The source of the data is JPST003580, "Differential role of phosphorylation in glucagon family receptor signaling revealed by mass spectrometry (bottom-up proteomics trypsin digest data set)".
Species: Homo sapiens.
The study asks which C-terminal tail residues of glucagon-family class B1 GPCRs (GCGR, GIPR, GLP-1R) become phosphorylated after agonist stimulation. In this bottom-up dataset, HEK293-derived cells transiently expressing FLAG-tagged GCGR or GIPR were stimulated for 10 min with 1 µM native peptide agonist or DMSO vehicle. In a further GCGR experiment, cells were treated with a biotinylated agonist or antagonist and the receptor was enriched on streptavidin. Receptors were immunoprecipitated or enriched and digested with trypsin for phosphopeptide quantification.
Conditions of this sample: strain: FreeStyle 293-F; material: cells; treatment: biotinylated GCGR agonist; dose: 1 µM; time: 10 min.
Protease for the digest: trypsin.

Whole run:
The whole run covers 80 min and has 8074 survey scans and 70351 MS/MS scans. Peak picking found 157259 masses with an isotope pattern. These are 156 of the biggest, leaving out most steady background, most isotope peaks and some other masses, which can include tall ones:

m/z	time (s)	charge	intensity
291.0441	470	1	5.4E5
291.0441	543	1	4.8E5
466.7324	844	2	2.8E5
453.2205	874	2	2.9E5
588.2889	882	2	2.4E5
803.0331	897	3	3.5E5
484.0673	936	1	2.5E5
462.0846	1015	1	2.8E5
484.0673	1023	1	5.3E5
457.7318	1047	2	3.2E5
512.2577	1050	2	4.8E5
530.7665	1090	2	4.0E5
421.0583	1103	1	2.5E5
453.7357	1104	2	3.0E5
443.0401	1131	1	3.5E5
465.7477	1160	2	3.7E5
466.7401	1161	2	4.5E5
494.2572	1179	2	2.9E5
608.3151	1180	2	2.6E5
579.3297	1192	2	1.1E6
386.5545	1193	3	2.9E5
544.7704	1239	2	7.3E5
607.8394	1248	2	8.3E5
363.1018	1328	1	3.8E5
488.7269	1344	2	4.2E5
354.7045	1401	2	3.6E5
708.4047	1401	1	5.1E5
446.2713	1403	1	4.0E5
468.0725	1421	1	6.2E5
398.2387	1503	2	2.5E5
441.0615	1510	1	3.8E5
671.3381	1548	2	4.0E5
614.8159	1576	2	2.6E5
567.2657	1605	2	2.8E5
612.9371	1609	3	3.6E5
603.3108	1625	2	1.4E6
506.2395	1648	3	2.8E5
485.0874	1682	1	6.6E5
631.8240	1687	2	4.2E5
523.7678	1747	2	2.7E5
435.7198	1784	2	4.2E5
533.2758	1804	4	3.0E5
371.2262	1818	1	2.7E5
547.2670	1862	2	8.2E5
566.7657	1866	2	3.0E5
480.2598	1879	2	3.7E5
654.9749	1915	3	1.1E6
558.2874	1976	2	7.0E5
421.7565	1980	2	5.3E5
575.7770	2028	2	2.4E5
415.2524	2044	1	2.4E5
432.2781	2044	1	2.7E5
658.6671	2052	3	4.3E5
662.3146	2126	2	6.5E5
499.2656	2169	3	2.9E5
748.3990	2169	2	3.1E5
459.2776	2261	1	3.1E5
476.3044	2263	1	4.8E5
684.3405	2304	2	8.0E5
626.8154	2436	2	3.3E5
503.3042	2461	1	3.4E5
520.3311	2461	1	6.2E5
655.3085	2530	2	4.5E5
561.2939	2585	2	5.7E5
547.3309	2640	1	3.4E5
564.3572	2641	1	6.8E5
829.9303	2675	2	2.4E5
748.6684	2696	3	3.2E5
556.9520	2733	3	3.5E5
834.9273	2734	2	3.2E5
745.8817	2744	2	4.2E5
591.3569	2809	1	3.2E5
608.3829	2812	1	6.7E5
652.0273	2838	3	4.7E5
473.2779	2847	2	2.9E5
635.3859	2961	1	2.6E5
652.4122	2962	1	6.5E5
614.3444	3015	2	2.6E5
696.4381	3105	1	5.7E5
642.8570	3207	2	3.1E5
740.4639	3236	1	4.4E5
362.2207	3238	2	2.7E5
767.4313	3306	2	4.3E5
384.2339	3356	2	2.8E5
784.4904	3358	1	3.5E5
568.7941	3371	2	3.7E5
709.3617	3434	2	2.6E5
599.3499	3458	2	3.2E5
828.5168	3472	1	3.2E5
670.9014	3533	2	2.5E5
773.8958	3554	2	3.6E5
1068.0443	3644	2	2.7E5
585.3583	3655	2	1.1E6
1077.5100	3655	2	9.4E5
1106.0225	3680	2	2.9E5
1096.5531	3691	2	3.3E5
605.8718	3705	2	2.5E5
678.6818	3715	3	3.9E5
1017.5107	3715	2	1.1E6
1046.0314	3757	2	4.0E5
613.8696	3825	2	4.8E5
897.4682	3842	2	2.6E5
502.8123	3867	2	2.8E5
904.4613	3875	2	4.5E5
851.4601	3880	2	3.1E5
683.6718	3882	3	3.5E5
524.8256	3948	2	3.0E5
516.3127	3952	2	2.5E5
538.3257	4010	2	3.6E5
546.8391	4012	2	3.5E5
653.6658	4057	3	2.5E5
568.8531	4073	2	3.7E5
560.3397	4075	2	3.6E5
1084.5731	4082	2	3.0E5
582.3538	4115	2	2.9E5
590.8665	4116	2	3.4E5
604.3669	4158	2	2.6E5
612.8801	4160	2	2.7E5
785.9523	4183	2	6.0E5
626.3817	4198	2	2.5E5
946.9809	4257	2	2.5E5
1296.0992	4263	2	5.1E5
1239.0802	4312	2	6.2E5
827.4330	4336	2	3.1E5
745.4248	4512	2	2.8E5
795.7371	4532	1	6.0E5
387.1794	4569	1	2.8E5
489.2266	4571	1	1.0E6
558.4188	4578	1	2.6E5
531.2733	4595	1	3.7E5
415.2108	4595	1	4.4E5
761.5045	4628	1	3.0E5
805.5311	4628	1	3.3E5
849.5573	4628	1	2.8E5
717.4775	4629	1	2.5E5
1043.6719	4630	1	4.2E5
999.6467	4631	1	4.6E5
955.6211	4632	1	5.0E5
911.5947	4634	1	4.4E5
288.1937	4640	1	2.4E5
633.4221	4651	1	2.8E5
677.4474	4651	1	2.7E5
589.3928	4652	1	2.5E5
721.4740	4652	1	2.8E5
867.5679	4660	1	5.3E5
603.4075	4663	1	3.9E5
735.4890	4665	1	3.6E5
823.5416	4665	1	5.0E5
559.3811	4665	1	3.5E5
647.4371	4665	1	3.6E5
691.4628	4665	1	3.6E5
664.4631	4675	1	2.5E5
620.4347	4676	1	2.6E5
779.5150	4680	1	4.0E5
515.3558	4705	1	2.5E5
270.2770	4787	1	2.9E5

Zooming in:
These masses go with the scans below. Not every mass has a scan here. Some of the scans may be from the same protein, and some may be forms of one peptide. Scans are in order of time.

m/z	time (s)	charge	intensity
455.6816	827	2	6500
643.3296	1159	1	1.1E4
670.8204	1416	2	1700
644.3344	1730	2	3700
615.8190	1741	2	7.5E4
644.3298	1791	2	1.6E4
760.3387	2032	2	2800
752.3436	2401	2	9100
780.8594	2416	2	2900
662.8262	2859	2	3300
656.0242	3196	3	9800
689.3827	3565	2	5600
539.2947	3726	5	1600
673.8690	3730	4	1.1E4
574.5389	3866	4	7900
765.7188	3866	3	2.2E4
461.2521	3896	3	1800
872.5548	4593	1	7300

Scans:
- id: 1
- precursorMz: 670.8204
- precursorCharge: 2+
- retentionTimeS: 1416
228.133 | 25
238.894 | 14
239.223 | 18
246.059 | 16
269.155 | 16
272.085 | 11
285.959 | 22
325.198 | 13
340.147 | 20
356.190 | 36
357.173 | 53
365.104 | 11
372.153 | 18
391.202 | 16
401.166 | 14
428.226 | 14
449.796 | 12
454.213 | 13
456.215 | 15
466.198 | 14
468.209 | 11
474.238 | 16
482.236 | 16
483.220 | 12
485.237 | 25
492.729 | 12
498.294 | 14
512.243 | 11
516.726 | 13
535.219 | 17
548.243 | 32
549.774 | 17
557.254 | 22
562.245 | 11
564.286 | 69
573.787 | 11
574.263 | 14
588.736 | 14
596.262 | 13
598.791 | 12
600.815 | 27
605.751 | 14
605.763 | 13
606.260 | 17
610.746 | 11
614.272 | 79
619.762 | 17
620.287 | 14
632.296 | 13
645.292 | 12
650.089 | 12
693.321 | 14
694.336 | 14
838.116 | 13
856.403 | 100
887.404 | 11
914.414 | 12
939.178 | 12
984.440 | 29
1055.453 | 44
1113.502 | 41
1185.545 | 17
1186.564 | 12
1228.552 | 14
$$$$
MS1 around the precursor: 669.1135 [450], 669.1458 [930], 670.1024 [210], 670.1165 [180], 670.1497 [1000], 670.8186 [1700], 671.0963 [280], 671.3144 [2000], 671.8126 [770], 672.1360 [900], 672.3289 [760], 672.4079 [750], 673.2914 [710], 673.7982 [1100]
Likeliest peptide: LNEQYEHASIH
Certainty: 90%
Also possible: n/a
From: Caprin-1 (CAPRIN1, Q14444)
Assigned peaks: 356.190 = y(3) | 564.286 = y(5) | 693.321 = y(6) | 856.403 = y(7) | 984.440 = y(8) | 492.729 = y(8)(2+) | 1113.502 = y(9) | 557.254 = y(9)(2+) | 614.272 = y(10)(2+) | 228.133 = b(2) | 357.173 = b(3) | 485.237 = b(4) | 914.414 = b(7) | 1185.545 = b(10) | 548.243 = y(9)-H2O(2+) | 605.763 = y(10)-NH3(2+) | 340.147 = b(3)-NH3 | 468.209 = b(4)-NH3 | 1055.453 = b(9)-NH3 | 372.153 = internal-NEQ | 606.260 = y(10)-NH3(2+) isotope

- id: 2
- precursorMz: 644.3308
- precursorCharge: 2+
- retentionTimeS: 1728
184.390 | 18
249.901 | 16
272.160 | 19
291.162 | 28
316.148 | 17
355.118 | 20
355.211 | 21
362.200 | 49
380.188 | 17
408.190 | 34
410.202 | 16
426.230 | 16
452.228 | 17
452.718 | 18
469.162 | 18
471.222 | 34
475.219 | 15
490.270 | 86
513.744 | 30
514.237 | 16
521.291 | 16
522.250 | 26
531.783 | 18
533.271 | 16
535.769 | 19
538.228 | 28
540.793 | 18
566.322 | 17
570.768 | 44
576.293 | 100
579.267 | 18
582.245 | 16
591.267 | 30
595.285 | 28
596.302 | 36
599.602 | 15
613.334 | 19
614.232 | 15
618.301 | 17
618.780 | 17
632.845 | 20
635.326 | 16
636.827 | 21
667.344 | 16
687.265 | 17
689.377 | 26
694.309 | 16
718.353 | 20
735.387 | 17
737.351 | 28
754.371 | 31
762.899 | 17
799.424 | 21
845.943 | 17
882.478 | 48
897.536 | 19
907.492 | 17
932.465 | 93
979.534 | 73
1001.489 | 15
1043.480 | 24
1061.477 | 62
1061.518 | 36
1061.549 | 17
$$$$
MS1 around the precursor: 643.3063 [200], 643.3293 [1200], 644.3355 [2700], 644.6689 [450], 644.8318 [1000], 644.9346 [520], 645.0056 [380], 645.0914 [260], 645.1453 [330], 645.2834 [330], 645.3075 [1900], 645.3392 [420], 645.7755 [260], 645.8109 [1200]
Likeliest peptide: LNQDQLD(cam)AVSK
Certainty: 30%
Also possible: LNQDQLDAVSK(cam), 5%
Positional isomers that this scan does not fully resolve.
From: Caprin-1 (CAPRIN1, Q14444), if the peptide is right
Assigned peaks (top candidate): 576.293 = y(5) | 689.377 = y(6) | 932.465 = y(8) | 471.222 = b(4) | 799.424 = y(7)-H2O | 1043.480 = y(9)-NH3 | 522.250 = y(9)-NH3(2+) | 579.267 = y(10)-NH3(2+) | 582.245 = b(5)-NH3 | 635.326 = p-H2O(2+)

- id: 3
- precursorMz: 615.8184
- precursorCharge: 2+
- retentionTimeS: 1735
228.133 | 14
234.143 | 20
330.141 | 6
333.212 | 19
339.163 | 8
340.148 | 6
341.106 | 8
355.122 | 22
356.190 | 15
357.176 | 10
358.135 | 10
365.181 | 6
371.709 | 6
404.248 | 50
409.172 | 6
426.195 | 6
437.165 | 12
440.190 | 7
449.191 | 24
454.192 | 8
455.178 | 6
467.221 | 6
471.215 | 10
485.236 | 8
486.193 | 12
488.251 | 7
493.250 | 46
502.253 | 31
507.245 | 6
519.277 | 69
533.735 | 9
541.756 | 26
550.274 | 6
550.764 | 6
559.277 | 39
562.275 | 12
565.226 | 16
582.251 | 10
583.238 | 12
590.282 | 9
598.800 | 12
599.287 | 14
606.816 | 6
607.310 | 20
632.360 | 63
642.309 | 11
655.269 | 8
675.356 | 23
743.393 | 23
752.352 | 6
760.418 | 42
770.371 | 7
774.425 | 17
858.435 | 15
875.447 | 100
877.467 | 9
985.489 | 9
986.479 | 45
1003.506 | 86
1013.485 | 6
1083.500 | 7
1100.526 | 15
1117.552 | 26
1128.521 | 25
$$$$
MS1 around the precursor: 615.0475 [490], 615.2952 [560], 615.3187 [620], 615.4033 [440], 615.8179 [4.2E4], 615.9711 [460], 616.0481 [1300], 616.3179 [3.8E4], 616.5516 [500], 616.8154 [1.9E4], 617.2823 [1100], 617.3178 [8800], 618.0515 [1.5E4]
Likeliest peptide: LNQDQLDAVSK
Certainty: 99%
Also possible: n/a
From: Caprin-1 (CAPRIN1, Q14444)
Assigned peaks: 234.143 = y(2) | 333.212 = y(3) | 404.248 = y(4) | 519.277 = y(5) | 632.360 = y(6) | 760.418 = y(7) | 875.447 = y(8) | 1003.506 = y(9) | 502.253 = y(9)(2+) | 1117.552 = y(10) | 559.277 = y(10)(2+) | 228.133 = b(2) | 356.190 = b(3) | 471.215 = b(4) | 599.287 = b(5) | 743.393 = y(7)-NH3 | 371.709 = y(7)-H2O(2+) | 985.489 = y(9)-H2O | 986.479 = y(9)-NH3 | 493.250 = y(9)-H2O(2+) | 1100.526 = y(10)-NH3 | 550.274 = y(10)-H2O(2+) | 550.764 = y(10)-NH3(2+) | 339.163 = b(3)-NH3 | 454.192 = b(4)-NH3 | 582.251 = b(5)-NH3 | 606.816 = p-H2O(2+) | 607.310 = p-NH3(2+) | 357.176 = internal-DQL | 358.135 = internal-NQD | 485.236 = internal-QDQL | 486.193 = internal-NQDQ
Looks chimeric with: NNTQVLINC(cam)R [z=2] - 330.141 = b(3) | 449.191 = y(3) | 562.275 = y(4) | 675.356 = y(5) | 774.425 = y(6)

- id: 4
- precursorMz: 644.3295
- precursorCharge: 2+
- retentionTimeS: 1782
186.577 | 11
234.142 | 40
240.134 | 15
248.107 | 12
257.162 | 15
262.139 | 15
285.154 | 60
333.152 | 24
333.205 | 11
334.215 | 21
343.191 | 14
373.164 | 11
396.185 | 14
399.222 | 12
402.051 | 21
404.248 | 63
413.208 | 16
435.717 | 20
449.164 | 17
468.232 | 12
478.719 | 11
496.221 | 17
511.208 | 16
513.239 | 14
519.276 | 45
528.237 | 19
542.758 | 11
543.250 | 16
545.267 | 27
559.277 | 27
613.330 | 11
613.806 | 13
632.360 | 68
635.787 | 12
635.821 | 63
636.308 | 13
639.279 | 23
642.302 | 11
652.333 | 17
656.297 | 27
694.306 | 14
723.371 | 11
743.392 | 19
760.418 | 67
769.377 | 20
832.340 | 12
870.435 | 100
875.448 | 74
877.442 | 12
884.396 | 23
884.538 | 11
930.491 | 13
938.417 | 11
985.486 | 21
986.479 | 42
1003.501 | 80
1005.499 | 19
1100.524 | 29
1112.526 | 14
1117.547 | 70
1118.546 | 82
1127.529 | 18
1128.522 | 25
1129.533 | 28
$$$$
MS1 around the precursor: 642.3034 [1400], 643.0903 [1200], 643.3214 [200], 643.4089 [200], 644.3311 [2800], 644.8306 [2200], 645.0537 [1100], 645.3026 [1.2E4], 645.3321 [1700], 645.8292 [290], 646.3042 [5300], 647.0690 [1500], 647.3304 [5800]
Against scan 3, this peptide measures about 57.02 Da heavier. Shared peaks include that scan's y(4), y(5), y(6), y(7), y(8), y(9), y(10) and y(10)(2+). Moved by the same mass: scan 3's b(2) to 285.154, b(3) to 413.208, b(4) to 528.237, b(5) to 656.297.
Likeliest peptide: (cam)-LNQDQLDAVSK
Certainty: 55%
Also possible: n/a
From: Caprin-1 (CAPRIN1, Q14444), if the peptide is right
Assigned peaks: 234.142 = y(2) | 404.248 = y(4) | 519.276 = y(5) | 632.360 = y(6) | 760.418 = y(7) | 875.448 = y(8) | 1003.501 = y(9) | 1117.547 = y(10) | 559.277 = y(10)(2+) | 285.154 = b(2) | 413.208 = b(3) | 528.237 = b(4) | 656.297 = b(5) | 769.377 = b(6) | 884.396 = b(7) | 743.392 = y(7)-NH3 | 985.486 = y(9)-H2O | 986.479 = y(9)-NH3 | 1100.524 = y(10)-NH3 | 396.185 = b(3)-NH3 | 511.208 = b(4)-NH3 | 639.279 = b(5)-NH3 | 938.417 = b(8)-NH3 | 257.162 = a(2) | 635.821 = p-NH3(2+) | 399.222 = internal-LDAV | 1118.546 = y(10) isotope

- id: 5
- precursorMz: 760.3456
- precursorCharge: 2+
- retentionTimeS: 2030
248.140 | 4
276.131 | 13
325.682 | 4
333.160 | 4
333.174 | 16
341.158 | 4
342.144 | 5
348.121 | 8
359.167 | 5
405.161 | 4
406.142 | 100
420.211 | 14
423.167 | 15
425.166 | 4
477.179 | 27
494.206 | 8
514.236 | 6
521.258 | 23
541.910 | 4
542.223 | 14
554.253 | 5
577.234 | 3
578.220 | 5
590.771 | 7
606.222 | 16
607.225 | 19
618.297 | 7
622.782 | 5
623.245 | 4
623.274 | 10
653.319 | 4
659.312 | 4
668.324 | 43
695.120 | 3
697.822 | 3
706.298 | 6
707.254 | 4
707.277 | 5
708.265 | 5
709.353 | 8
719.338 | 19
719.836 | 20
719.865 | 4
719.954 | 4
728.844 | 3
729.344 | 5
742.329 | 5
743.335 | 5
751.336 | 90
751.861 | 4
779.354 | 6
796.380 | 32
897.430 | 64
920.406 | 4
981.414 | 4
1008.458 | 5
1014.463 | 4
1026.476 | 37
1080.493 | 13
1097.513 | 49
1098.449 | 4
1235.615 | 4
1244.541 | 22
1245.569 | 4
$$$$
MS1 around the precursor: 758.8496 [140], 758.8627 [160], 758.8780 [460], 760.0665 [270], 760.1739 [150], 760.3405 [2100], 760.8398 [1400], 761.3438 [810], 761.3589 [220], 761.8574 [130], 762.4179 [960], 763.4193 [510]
Likeliest peptide: QFM(ox)AETQFTSGEK
Certainty: 99%
Also possible: n/a
From: Caprin-1 (CAPRIN1, Q14444)
Assigned peaks: 333.174 = y(3) | 420.211 = y(4) | 521.258 = y(5) | 668.324 = y(6) | 796.380 = y(7) | 897.430 = y(8) | 1026.476 = y(9) | 1097.513 = y(10) | 622.782 = y(11)(2+) | 276.131 = b(2) | 423.167 = b(3) | 494.206 = b(4) | 623.245 = b(5) | 1244.541 = b(11) | 779.354 = y(7)-NH3 | 1008.458 = y(9)-H2O | 1080.493 = y(10)-NH3 | 405.161 = b(3)-H2O | 406.142 = b(3)-NH3 | 477.179 = b(4)-NH3 | 606.222 = b(5)-NH3 | 706.298 = b(6)-H2O | 707.277 = b(6)-NH3 | 981.414 = b(8)-H2O | 248.140 = a(2) | 751.336 = p-H2O(2+) | 348.121 = internal-M(ox)AE

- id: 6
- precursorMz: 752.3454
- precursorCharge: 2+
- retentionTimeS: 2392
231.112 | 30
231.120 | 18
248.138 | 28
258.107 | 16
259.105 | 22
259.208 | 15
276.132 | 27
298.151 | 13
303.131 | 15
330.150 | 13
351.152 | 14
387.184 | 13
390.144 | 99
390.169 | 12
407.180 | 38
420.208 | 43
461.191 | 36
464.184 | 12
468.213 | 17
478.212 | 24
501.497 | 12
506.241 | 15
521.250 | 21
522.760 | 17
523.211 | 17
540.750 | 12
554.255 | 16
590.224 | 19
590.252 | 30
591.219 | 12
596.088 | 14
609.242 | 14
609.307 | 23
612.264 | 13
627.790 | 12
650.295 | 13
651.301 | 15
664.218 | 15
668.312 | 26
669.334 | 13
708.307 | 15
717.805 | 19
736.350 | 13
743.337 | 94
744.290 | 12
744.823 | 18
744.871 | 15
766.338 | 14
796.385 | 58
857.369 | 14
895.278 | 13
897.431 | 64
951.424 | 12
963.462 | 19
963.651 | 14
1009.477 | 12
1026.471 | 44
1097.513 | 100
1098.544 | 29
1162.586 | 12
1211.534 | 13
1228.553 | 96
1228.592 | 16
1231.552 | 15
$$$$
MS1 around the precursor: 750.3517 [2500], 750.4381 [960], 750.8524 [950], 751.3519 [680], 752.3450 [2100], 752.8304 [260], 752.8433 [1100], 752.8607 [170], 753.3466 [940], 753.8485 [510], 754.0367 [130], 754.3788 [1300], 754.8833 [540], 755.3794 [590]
Compared with scan 5, this peptide measures about 16.00 Da lighter. Shared peaks include that scan's b(2), y(4), y(5), y(6), y(7), y(8), y(9) and y(10). Shifted by that mass: scan 5's b(4) to 478.212, b(11) to 1228.553.
Likeliest peptide: QFMAETQFTSGEK
Certainty: 99%
Also possible: n/a
From: Caprin-1 (CAPRIN1, Q14444)
Assigned peaks: 420.208 = y(4) | 521.250 = y(5) | 668.312 = y(6) | 796.385 = y(7) | 897.431 = y(8) | 1026.471 = y(9) | 1097.513 = y(10) | 276.132 = b(2) | 407.180 = b(3) | 478.212 = b(4) | 708.307 = b(6) | 1228.553 = b(11) | 651.301 = y(6)-NH3 | 540.750 = y(10)-NH3(2+) | 1211.534 = y(11)-NH3 | 259.105 = b(2)-NH3 | 390.144 = b(3)-NH3 | 461.191 = b(4)-NH3 | 590.224 = b(5)-NH3 | 248.138 = a(2) | 743.337 = p-H2O(2+)

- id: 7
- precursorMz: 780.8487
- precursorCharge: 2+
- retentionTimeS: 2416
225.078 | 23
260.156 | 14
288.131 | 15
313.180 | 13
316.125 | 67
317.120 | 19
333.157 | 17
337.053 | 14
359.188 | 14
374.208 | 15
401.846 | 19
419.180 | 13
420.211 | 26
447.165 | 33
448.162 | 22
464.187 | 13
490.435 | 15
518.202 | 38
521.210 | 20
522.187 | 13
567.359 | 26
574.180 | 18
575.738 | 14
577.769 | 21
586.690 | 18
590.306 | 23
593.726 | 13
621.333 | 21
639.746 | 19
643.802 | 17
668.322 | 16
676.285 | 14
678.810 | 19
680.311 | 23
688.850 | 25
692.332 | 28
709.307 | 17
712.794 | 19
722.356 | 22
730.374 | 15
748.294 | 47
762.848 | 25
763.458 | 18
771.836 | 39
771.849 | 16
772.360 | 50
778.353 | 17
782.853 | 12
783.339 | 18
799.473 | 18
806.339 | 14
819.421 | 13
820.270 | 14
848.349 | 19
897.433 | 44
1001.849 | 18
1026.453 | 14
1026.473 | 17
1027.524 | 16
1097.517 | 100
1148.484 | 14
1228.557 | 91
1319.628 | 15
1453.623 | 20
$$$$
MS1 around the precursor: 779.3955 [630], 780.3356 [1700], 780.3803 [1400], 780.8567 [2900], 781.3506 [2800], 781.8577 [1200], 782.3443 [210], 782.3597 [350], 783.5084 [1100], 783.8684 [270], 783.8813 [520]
Likeliest peptide: (cam)-QFMAETQFTSGEK
Certainty: 30%
Also possible: n/a
From: Caprin-1 (CAPRIN1, Q14444), if the peptide is right
Assigned peaks: 420.211 = y(4) | 668.322 = y(6) | 897.433 = y(8) | 1026.473 = y(9) | 1097.517 = y(10) | 1228.557 = y(11) | 333.157 = b(2) | 316.125 = b(2)-NH3 | 447.165 = b(3)-NH3 | 518.202 = b(4)-NH3 | 748.294 = b(6)-NH3 | 771.849 = p-H2O(2+)

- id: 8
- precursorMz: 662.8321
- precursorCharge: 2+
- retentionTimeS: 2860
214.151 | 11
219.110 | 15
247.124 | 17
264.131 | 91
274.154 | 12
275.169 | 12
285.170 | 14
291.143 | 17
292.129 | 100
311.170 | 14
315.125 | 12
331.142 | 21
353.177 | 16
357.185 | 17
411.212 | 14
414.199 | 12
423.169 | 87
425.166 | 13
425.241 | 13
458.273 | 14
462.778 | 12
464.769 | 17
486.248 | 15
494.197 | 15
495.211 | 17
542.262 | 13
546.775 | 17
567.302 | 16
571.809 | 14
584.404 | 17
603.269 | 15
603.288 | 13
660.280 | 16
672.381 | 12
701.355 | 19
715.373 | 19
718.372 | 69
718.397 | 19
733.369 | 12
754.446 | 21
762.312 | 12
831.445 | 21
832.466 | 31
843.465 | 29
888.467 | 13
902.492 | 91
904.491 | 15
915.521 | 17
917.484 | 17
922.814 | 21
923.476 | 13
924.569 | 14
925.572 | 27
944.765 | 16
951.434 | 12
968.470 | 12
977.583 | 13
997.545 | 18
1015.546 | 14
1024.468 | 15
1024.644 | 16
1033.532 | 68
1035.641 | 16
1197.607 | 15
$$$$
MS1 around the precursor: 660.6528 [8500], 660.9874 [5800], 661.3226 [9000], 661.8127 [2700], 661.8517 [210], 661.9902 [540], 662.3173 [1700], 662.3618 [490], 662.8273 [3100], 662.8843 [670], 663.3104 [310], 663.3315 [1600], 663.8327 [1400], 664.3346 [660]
Likeliest peptide: (cam)-SFMALSQDIQK
Certainty: 70%
Also possible: n/a
From: Caprin-1 (CAPRIN1, Q14444), if the peptide is right
Assigned peaks: 275.169 = y(2) | 718.372 = y(6) | 902.492 = y(8) | 1033.532 = y(9) | 292.129 = b(2) | 423.169 = b(3) | 264.131 = a(2)

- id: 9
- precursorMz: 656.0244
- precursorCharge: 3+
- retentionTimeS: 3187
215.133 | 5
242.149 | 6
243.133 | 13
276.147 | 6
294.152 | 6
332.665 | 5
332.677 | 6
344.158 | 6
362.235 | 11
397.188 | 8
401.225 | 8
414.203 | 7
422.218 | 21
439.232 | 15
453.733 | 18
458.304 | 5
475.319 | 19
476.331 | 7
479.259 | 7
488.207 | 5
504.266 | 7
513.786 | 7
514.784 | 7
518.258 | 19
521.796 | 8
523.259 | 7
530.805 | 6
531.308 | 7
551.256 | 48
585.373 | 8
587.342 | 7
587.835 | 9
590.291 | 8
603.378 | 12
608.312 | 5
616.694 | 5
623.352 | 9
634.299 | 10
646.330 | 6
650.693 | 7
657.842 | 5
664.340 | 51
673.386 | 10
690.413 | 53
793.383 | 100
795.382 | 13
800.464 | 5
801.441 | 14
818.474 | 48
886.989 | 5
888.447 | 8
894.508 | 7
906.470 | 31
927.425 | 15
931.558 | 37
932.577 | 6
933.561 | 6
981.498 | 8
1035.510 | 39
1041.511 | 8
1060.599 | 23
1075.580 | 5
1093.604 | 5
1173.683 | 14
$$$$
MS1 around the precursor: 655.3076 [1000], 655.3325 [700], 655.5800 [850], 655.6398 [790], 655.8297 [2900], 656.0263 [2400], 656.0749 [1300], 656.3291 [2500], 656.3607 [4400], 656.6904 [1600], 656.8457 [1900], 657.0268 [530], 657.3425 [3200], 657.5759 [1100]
Likeliest peptide: HGVQELEIELQSQLSKK
Certainty: 99%
Also possible: n/a
From: Keratin, type I cytoskeletal 9 (KRT9, P35527) (or a close relative), a common contaminant
Assigned peaks: 362.235 = y(3) | 475.319 = y(4) | 603.378 = y(5) | 690.413 = y(6) | 818.474 = y(7) | 931.558 = y(8) | 1060.599 = y(9) | 530.805 = y(9)(2+) | 1173.683 = y(10) | 587.342 = y(10)(2+) | 294.152 = b(3) | 422.218 = b(4) | 551.256 = b(5) | 664.340 = b(6) | 332.677 = b(6)(2+) | 793.383 = b(7) | 397.188 = b(7)(2+) | 906.470 = b(8) | 453.733 = b(8)(2+) | 1035.510 = b(9) | 518.258 = b(9)(2+) | 458.304 = y(4)-NH3 | 585.373 = y(5)-H2O | 673.386 = y(6)-NH3 | 800.464 = y(7)-H2O | 801.441 = y(7)-NH3 | 401.225 = y(7)-NH3(2+) | 521.796 = y(9)-H2O(2+) | 276.147 = b(3)-H2O | 646.330 = b(6)-H2O | 888.447 = b(8)-H2O | 523.259 = a(5) | 242.149 = internal-LQ | 243.133 = internal-EL | 344.158 = internal-QSQ | 531.308 = y(9)(2+) isotope

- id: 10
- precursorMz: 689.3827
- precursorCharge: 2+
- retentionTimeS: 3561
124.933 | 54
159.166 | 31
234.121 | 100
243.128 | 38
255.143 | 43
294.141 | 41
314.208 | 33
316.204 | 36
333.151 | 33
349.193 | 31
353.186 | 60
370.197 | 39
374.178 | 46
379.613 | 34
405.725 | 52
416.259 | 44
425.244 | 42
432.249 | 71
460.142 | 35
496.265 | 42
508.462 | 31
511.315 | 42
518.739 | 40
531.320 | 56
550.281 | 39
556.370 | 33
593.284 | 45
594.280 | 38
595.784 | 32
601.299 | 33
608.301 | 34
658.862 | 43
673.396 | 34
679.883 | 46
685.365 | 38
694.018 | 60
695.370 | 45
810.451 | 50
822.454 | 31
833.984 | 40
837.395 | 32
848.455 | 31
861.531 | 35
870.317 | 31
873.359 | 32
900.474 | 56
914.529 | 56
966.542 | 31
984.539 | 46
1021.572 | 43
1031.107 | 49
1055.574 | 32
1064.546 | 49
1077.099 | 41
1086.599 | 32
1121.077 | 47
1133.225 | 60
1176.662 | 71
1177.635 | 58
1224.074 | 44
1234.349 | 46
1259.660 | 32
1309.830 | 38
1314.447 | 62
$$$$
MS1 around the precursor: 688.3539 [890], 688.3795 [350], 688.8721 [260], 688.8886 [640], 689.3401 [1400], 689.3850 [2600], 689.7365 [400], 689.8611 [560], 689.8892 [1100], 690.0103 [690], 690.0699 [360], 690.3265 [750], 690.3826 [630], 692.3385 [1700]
Likeliest peptide: no peptide assigned

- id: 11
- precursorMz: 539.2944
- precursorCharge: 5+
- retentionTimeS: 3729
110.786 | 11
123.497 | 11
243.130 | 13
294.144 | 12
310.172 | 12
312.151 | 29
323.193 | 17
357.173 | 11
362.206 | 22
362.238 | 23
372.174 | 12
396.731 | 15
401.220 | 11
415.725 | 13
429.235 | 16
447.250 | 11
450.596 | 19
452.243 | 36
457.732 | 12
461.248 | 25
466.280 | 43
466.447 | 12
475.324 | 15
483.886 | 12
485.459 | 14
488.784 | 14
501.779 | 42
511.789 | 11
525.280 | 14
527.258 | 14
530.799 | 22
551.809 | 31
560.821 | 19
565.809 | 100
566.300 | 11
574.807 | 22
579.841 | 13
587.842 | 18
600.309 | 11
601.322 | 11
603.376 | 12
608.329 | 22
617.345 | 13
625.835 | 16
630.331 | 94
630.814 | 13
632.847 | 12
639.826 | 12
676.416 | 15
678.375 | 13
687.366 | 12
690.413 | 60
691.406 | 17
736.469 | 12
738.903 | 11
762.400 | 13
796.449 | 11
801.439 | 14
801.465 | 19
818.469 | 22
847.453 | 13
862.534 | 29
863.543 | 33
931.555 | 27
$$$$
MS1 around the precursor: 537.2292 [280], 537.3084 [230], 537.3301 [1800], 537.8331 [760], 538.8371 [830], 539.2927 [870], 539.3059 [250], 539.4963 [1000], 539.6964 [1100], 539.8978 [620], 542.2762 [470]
Compared with scan 9, the neutral mass is about 726.38 Da heavier. Shared peaks include that scan's y(3), y(4), y(5), y(6), y(7), y(8) and y(9)(2+).
Likeliest peptide: EVTQLRHGVQELEIELQSQLSKK
Certainty: 90%
Also possible: n/a
From: Keratin, type I cytoskeletal 9 (KRT9, P35527) (or a close relative), a common contaminant
Assigned peaks: 362.238 = y(3) | 475.324 = y(4) | 603.376 = y(5) | 690.413 = y(6) | 818.469 = y(7) | 931.555 = y(8) | 466.280 = y(8)(2+) | 530.799 = y(9)(2+) | 461.248 = b(8)(2+) | 574.807 = b(10)(2+) | 801.439 = y(7)-NH3 | 401.220 = y(7)-NH3(2+) | 312.151 = b(3)-H2O | 847.453 = b(7)-NH3 | 452.243 = b(8)-H2O(2+) | 501.779 = b(9)-H2O(2+) | 565.809 = b(10)-H2O(2+) | 566.300 = b(10)-NH3(2+) | 630.331 = b(11)-H2O(2+) | 630.814 = b(11)-NH3(2+) | 687.366 = b(12)-NH3(2+) | 243.130 = internal-EL | 357.173 = internal-VQE | 372.174 = internal-ELE

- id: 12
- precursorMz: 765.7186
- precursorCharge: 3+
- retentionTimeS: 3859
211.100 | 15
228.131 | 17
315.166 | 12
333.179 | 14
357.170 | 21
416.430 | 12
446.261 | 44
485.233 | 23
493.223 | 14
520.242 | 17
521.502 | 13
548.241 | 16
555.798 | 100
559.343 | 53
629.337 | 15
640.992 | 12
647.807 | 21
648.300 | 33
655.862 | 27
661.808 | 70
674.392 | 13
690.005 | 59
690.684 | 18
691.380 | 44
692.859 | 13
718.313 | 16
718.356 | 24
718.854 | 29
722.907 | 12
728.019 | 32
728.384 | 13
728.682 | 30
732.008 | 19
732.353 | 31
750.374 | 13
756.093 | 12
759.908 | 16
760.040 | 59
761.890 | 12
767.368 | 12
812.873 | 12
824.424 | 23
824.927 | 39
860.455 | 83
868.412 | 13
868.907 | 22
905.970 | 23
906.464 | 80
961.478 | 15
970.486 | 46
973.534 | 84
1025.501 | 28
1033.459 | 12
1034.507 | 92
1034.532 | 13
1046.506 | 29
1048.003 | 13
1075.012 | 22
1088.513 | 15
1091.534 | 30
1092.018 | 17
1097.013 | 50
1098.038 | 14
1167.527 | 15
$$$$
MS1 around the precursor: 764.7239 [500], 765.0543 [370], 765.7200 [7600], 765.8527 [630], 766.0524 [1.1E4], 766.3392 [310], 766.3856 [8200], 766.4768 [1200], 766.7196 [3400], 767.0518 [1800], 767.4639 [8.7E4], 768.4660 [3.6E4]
Compared with scan 1, this peptide measures about 954.51 Da heavier. Recurring here: scan 1's b(2), b(3) and b(4). Shifted by that mass, divided by the ion's charge: scan 1's y(9)(2+) to 1034.507 (y(17)(2+) here), y(10)(2+) to 1091.534 (y(18)(2+) here).
Likeliest peptide: LNEQYEHASIHLWDLLEGK
Certainty: 99%
Also possible: n/a
From: Caprin-1 (CAPRIN1, Q14444)
Assigned peaks: 333.179 = y(3) | 446.261 = y(4) | 559.343 = y(5) | 860.455 = y(7) | 973.534 = y(8) | 555.798 = y(9)(2+) | 655.862 = y(11)(2+) | 691.380 = y(12)(2+) | 759.908 = y(13)(2+) | 824.424 = y(14)(2+) | 905.970 = y(15)(2+) | 1034.507 = y(17)(2+) | 690.005 = y(17)(3+) | 1091.534 = y(18)(2+) | 728.019 = y(18)(3+) | 228.131 = b(2) | 357.170 = b(3) | 485.233 = b(4) | 648.300 = b(5) | 493.223 = b(8)(2+) | 661.808 = b(11)(2+) | 718.356 = b(12)(2+) | 868.907 = b(14)(2+) | 1046.506 = b(17)(2+) | 1075.012 = b(18)(2+) | 315.166 = y(3)-H2O | 961.478 = y(16)-NH3(2+) | 1025.501 = y(17)-H2O(2+) | 1167.527 = b(10)-H2O | 760.040 = p-NH3(3+) | 718.854 = b(12)(2+) isotope | 824.927 = y(14)(2+) isotope

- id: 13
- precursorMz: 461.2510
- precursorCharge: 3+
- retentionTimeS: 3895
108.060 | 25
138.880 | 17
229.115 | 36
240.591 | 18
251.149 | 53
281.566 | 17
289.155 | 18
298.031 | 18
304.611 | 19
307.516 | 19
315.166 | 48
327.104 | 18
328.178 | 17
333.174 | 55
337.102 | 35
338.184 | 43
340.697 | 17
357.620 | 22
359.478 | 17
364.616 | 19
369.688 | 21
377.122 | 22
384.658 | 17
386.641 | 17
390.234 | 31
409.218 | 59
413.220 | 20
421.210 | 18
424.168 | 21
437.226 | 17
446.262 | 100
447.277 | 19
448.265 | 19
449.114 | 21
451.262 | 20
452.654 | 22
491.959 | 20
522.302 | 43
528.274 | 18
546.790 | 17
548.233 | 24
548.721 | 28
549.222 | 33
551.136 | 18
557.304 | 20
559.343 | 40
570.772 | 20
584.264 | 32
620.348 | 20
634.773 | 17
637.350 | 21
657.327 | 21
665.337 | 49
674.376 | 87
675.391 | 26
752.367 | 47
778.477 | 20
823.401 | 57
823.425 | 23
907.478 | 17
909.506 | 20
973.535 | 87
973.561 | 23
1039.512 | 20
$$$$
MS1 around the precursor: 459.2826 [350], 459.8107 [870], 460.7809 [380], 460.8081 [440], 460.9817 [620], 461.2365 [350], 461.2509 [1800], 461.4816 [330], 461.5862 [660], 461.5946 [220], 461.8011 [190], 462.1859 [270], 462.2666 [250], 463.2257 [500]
Compared with scan 12, this peptide measures about 913.40 Da lighter. Recurring here: scan 12's y(3), y(4), y(5) and y(8).
Likeliest peptide: ASIHLWDLLEGK
Certainty: 99%
Also possible: n/a
From: Caprin-1 (CAPRIN1, Q14444)
Assigned peaks: 333.174 = y(3) | 446.262 = y(4) | 559.343 = y(5) | 674.376 = y(6) | 973.535 = y(8) | 409.218 = b(4) | 522.302 = b(5) | 823.401 = b(7) | 315.166 = y(3)-H2O | 546.790 = y(9)-H2O(2+) | 338.184 = internal-SIH | 437.226 = internal-HLW | 451.262 = internal-SIHL

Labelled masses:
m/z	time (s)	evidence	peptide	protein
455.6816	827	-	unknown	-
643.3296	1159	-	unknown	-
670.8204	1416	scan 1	LNEQYEHASIH	CAPRIN1
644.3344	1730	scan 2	LNQDQLD(cam)AVSK (only a guess)	CAPRIN1, if the peptide is right
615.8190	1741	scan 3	LNQDQLDAVSK	CAPRIN1
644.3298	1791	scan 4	(cam)-LNQDQLDAVSK (uncertain)	CAPRIN1, if the peptide is right
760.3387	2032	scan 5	QFM(ox)AETQFTSGEK	CAPRIN1
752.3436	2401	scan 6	QFMAETQFTSGEK	CAPRIN1
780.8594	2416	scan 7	(cam)-QFMAETQFTSGEK (only a guess)	CAPRIN1, if the peptide is right
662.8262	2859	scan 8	(cam)-SFMALSQDIQK (uncertain)	CAPRIN1, if the peptide is right
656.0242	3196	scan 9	HGVQELEIELQSQLSKK	KRT9 (or a close relative), a contaminant
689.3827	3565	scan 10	unknown	-
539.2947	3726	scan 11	EVTQLRHGVQELEIELQSQLSKK	KRT9 (or a close relative), a contaminant
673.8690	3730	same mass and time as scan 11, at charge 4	EVTQLRHGVQELEIELQSQLSKK	KRT9 (or a close relative), a contaminant
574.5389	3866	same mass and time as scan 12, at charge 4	LNEQYEHASIHLWDLLEGK	CAPRIN1
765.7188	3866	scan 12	LNEQYEHASIHLWDLLEGK	CAPRIN1
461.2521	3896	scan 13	ASIHLWDLLEGK	CAPRIN1
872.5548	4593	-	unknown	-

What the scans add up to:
- Scans 1, 3, 5, 6, 12 and 13: 5 peptides of Caprin-1 (CAPRIN1, Q14444). These scans cover residues 88-98, 203-221 and 298-310 of its 709 residues. Scans 2, 4, 7 and 8 may belong here too.
- Scans 9 and 11: 2 peptides of Keratin, type I cytoskeletal 9 (KRT9, P35527), a common contaminant. These scans cover residues 369-391 of its 623 residues.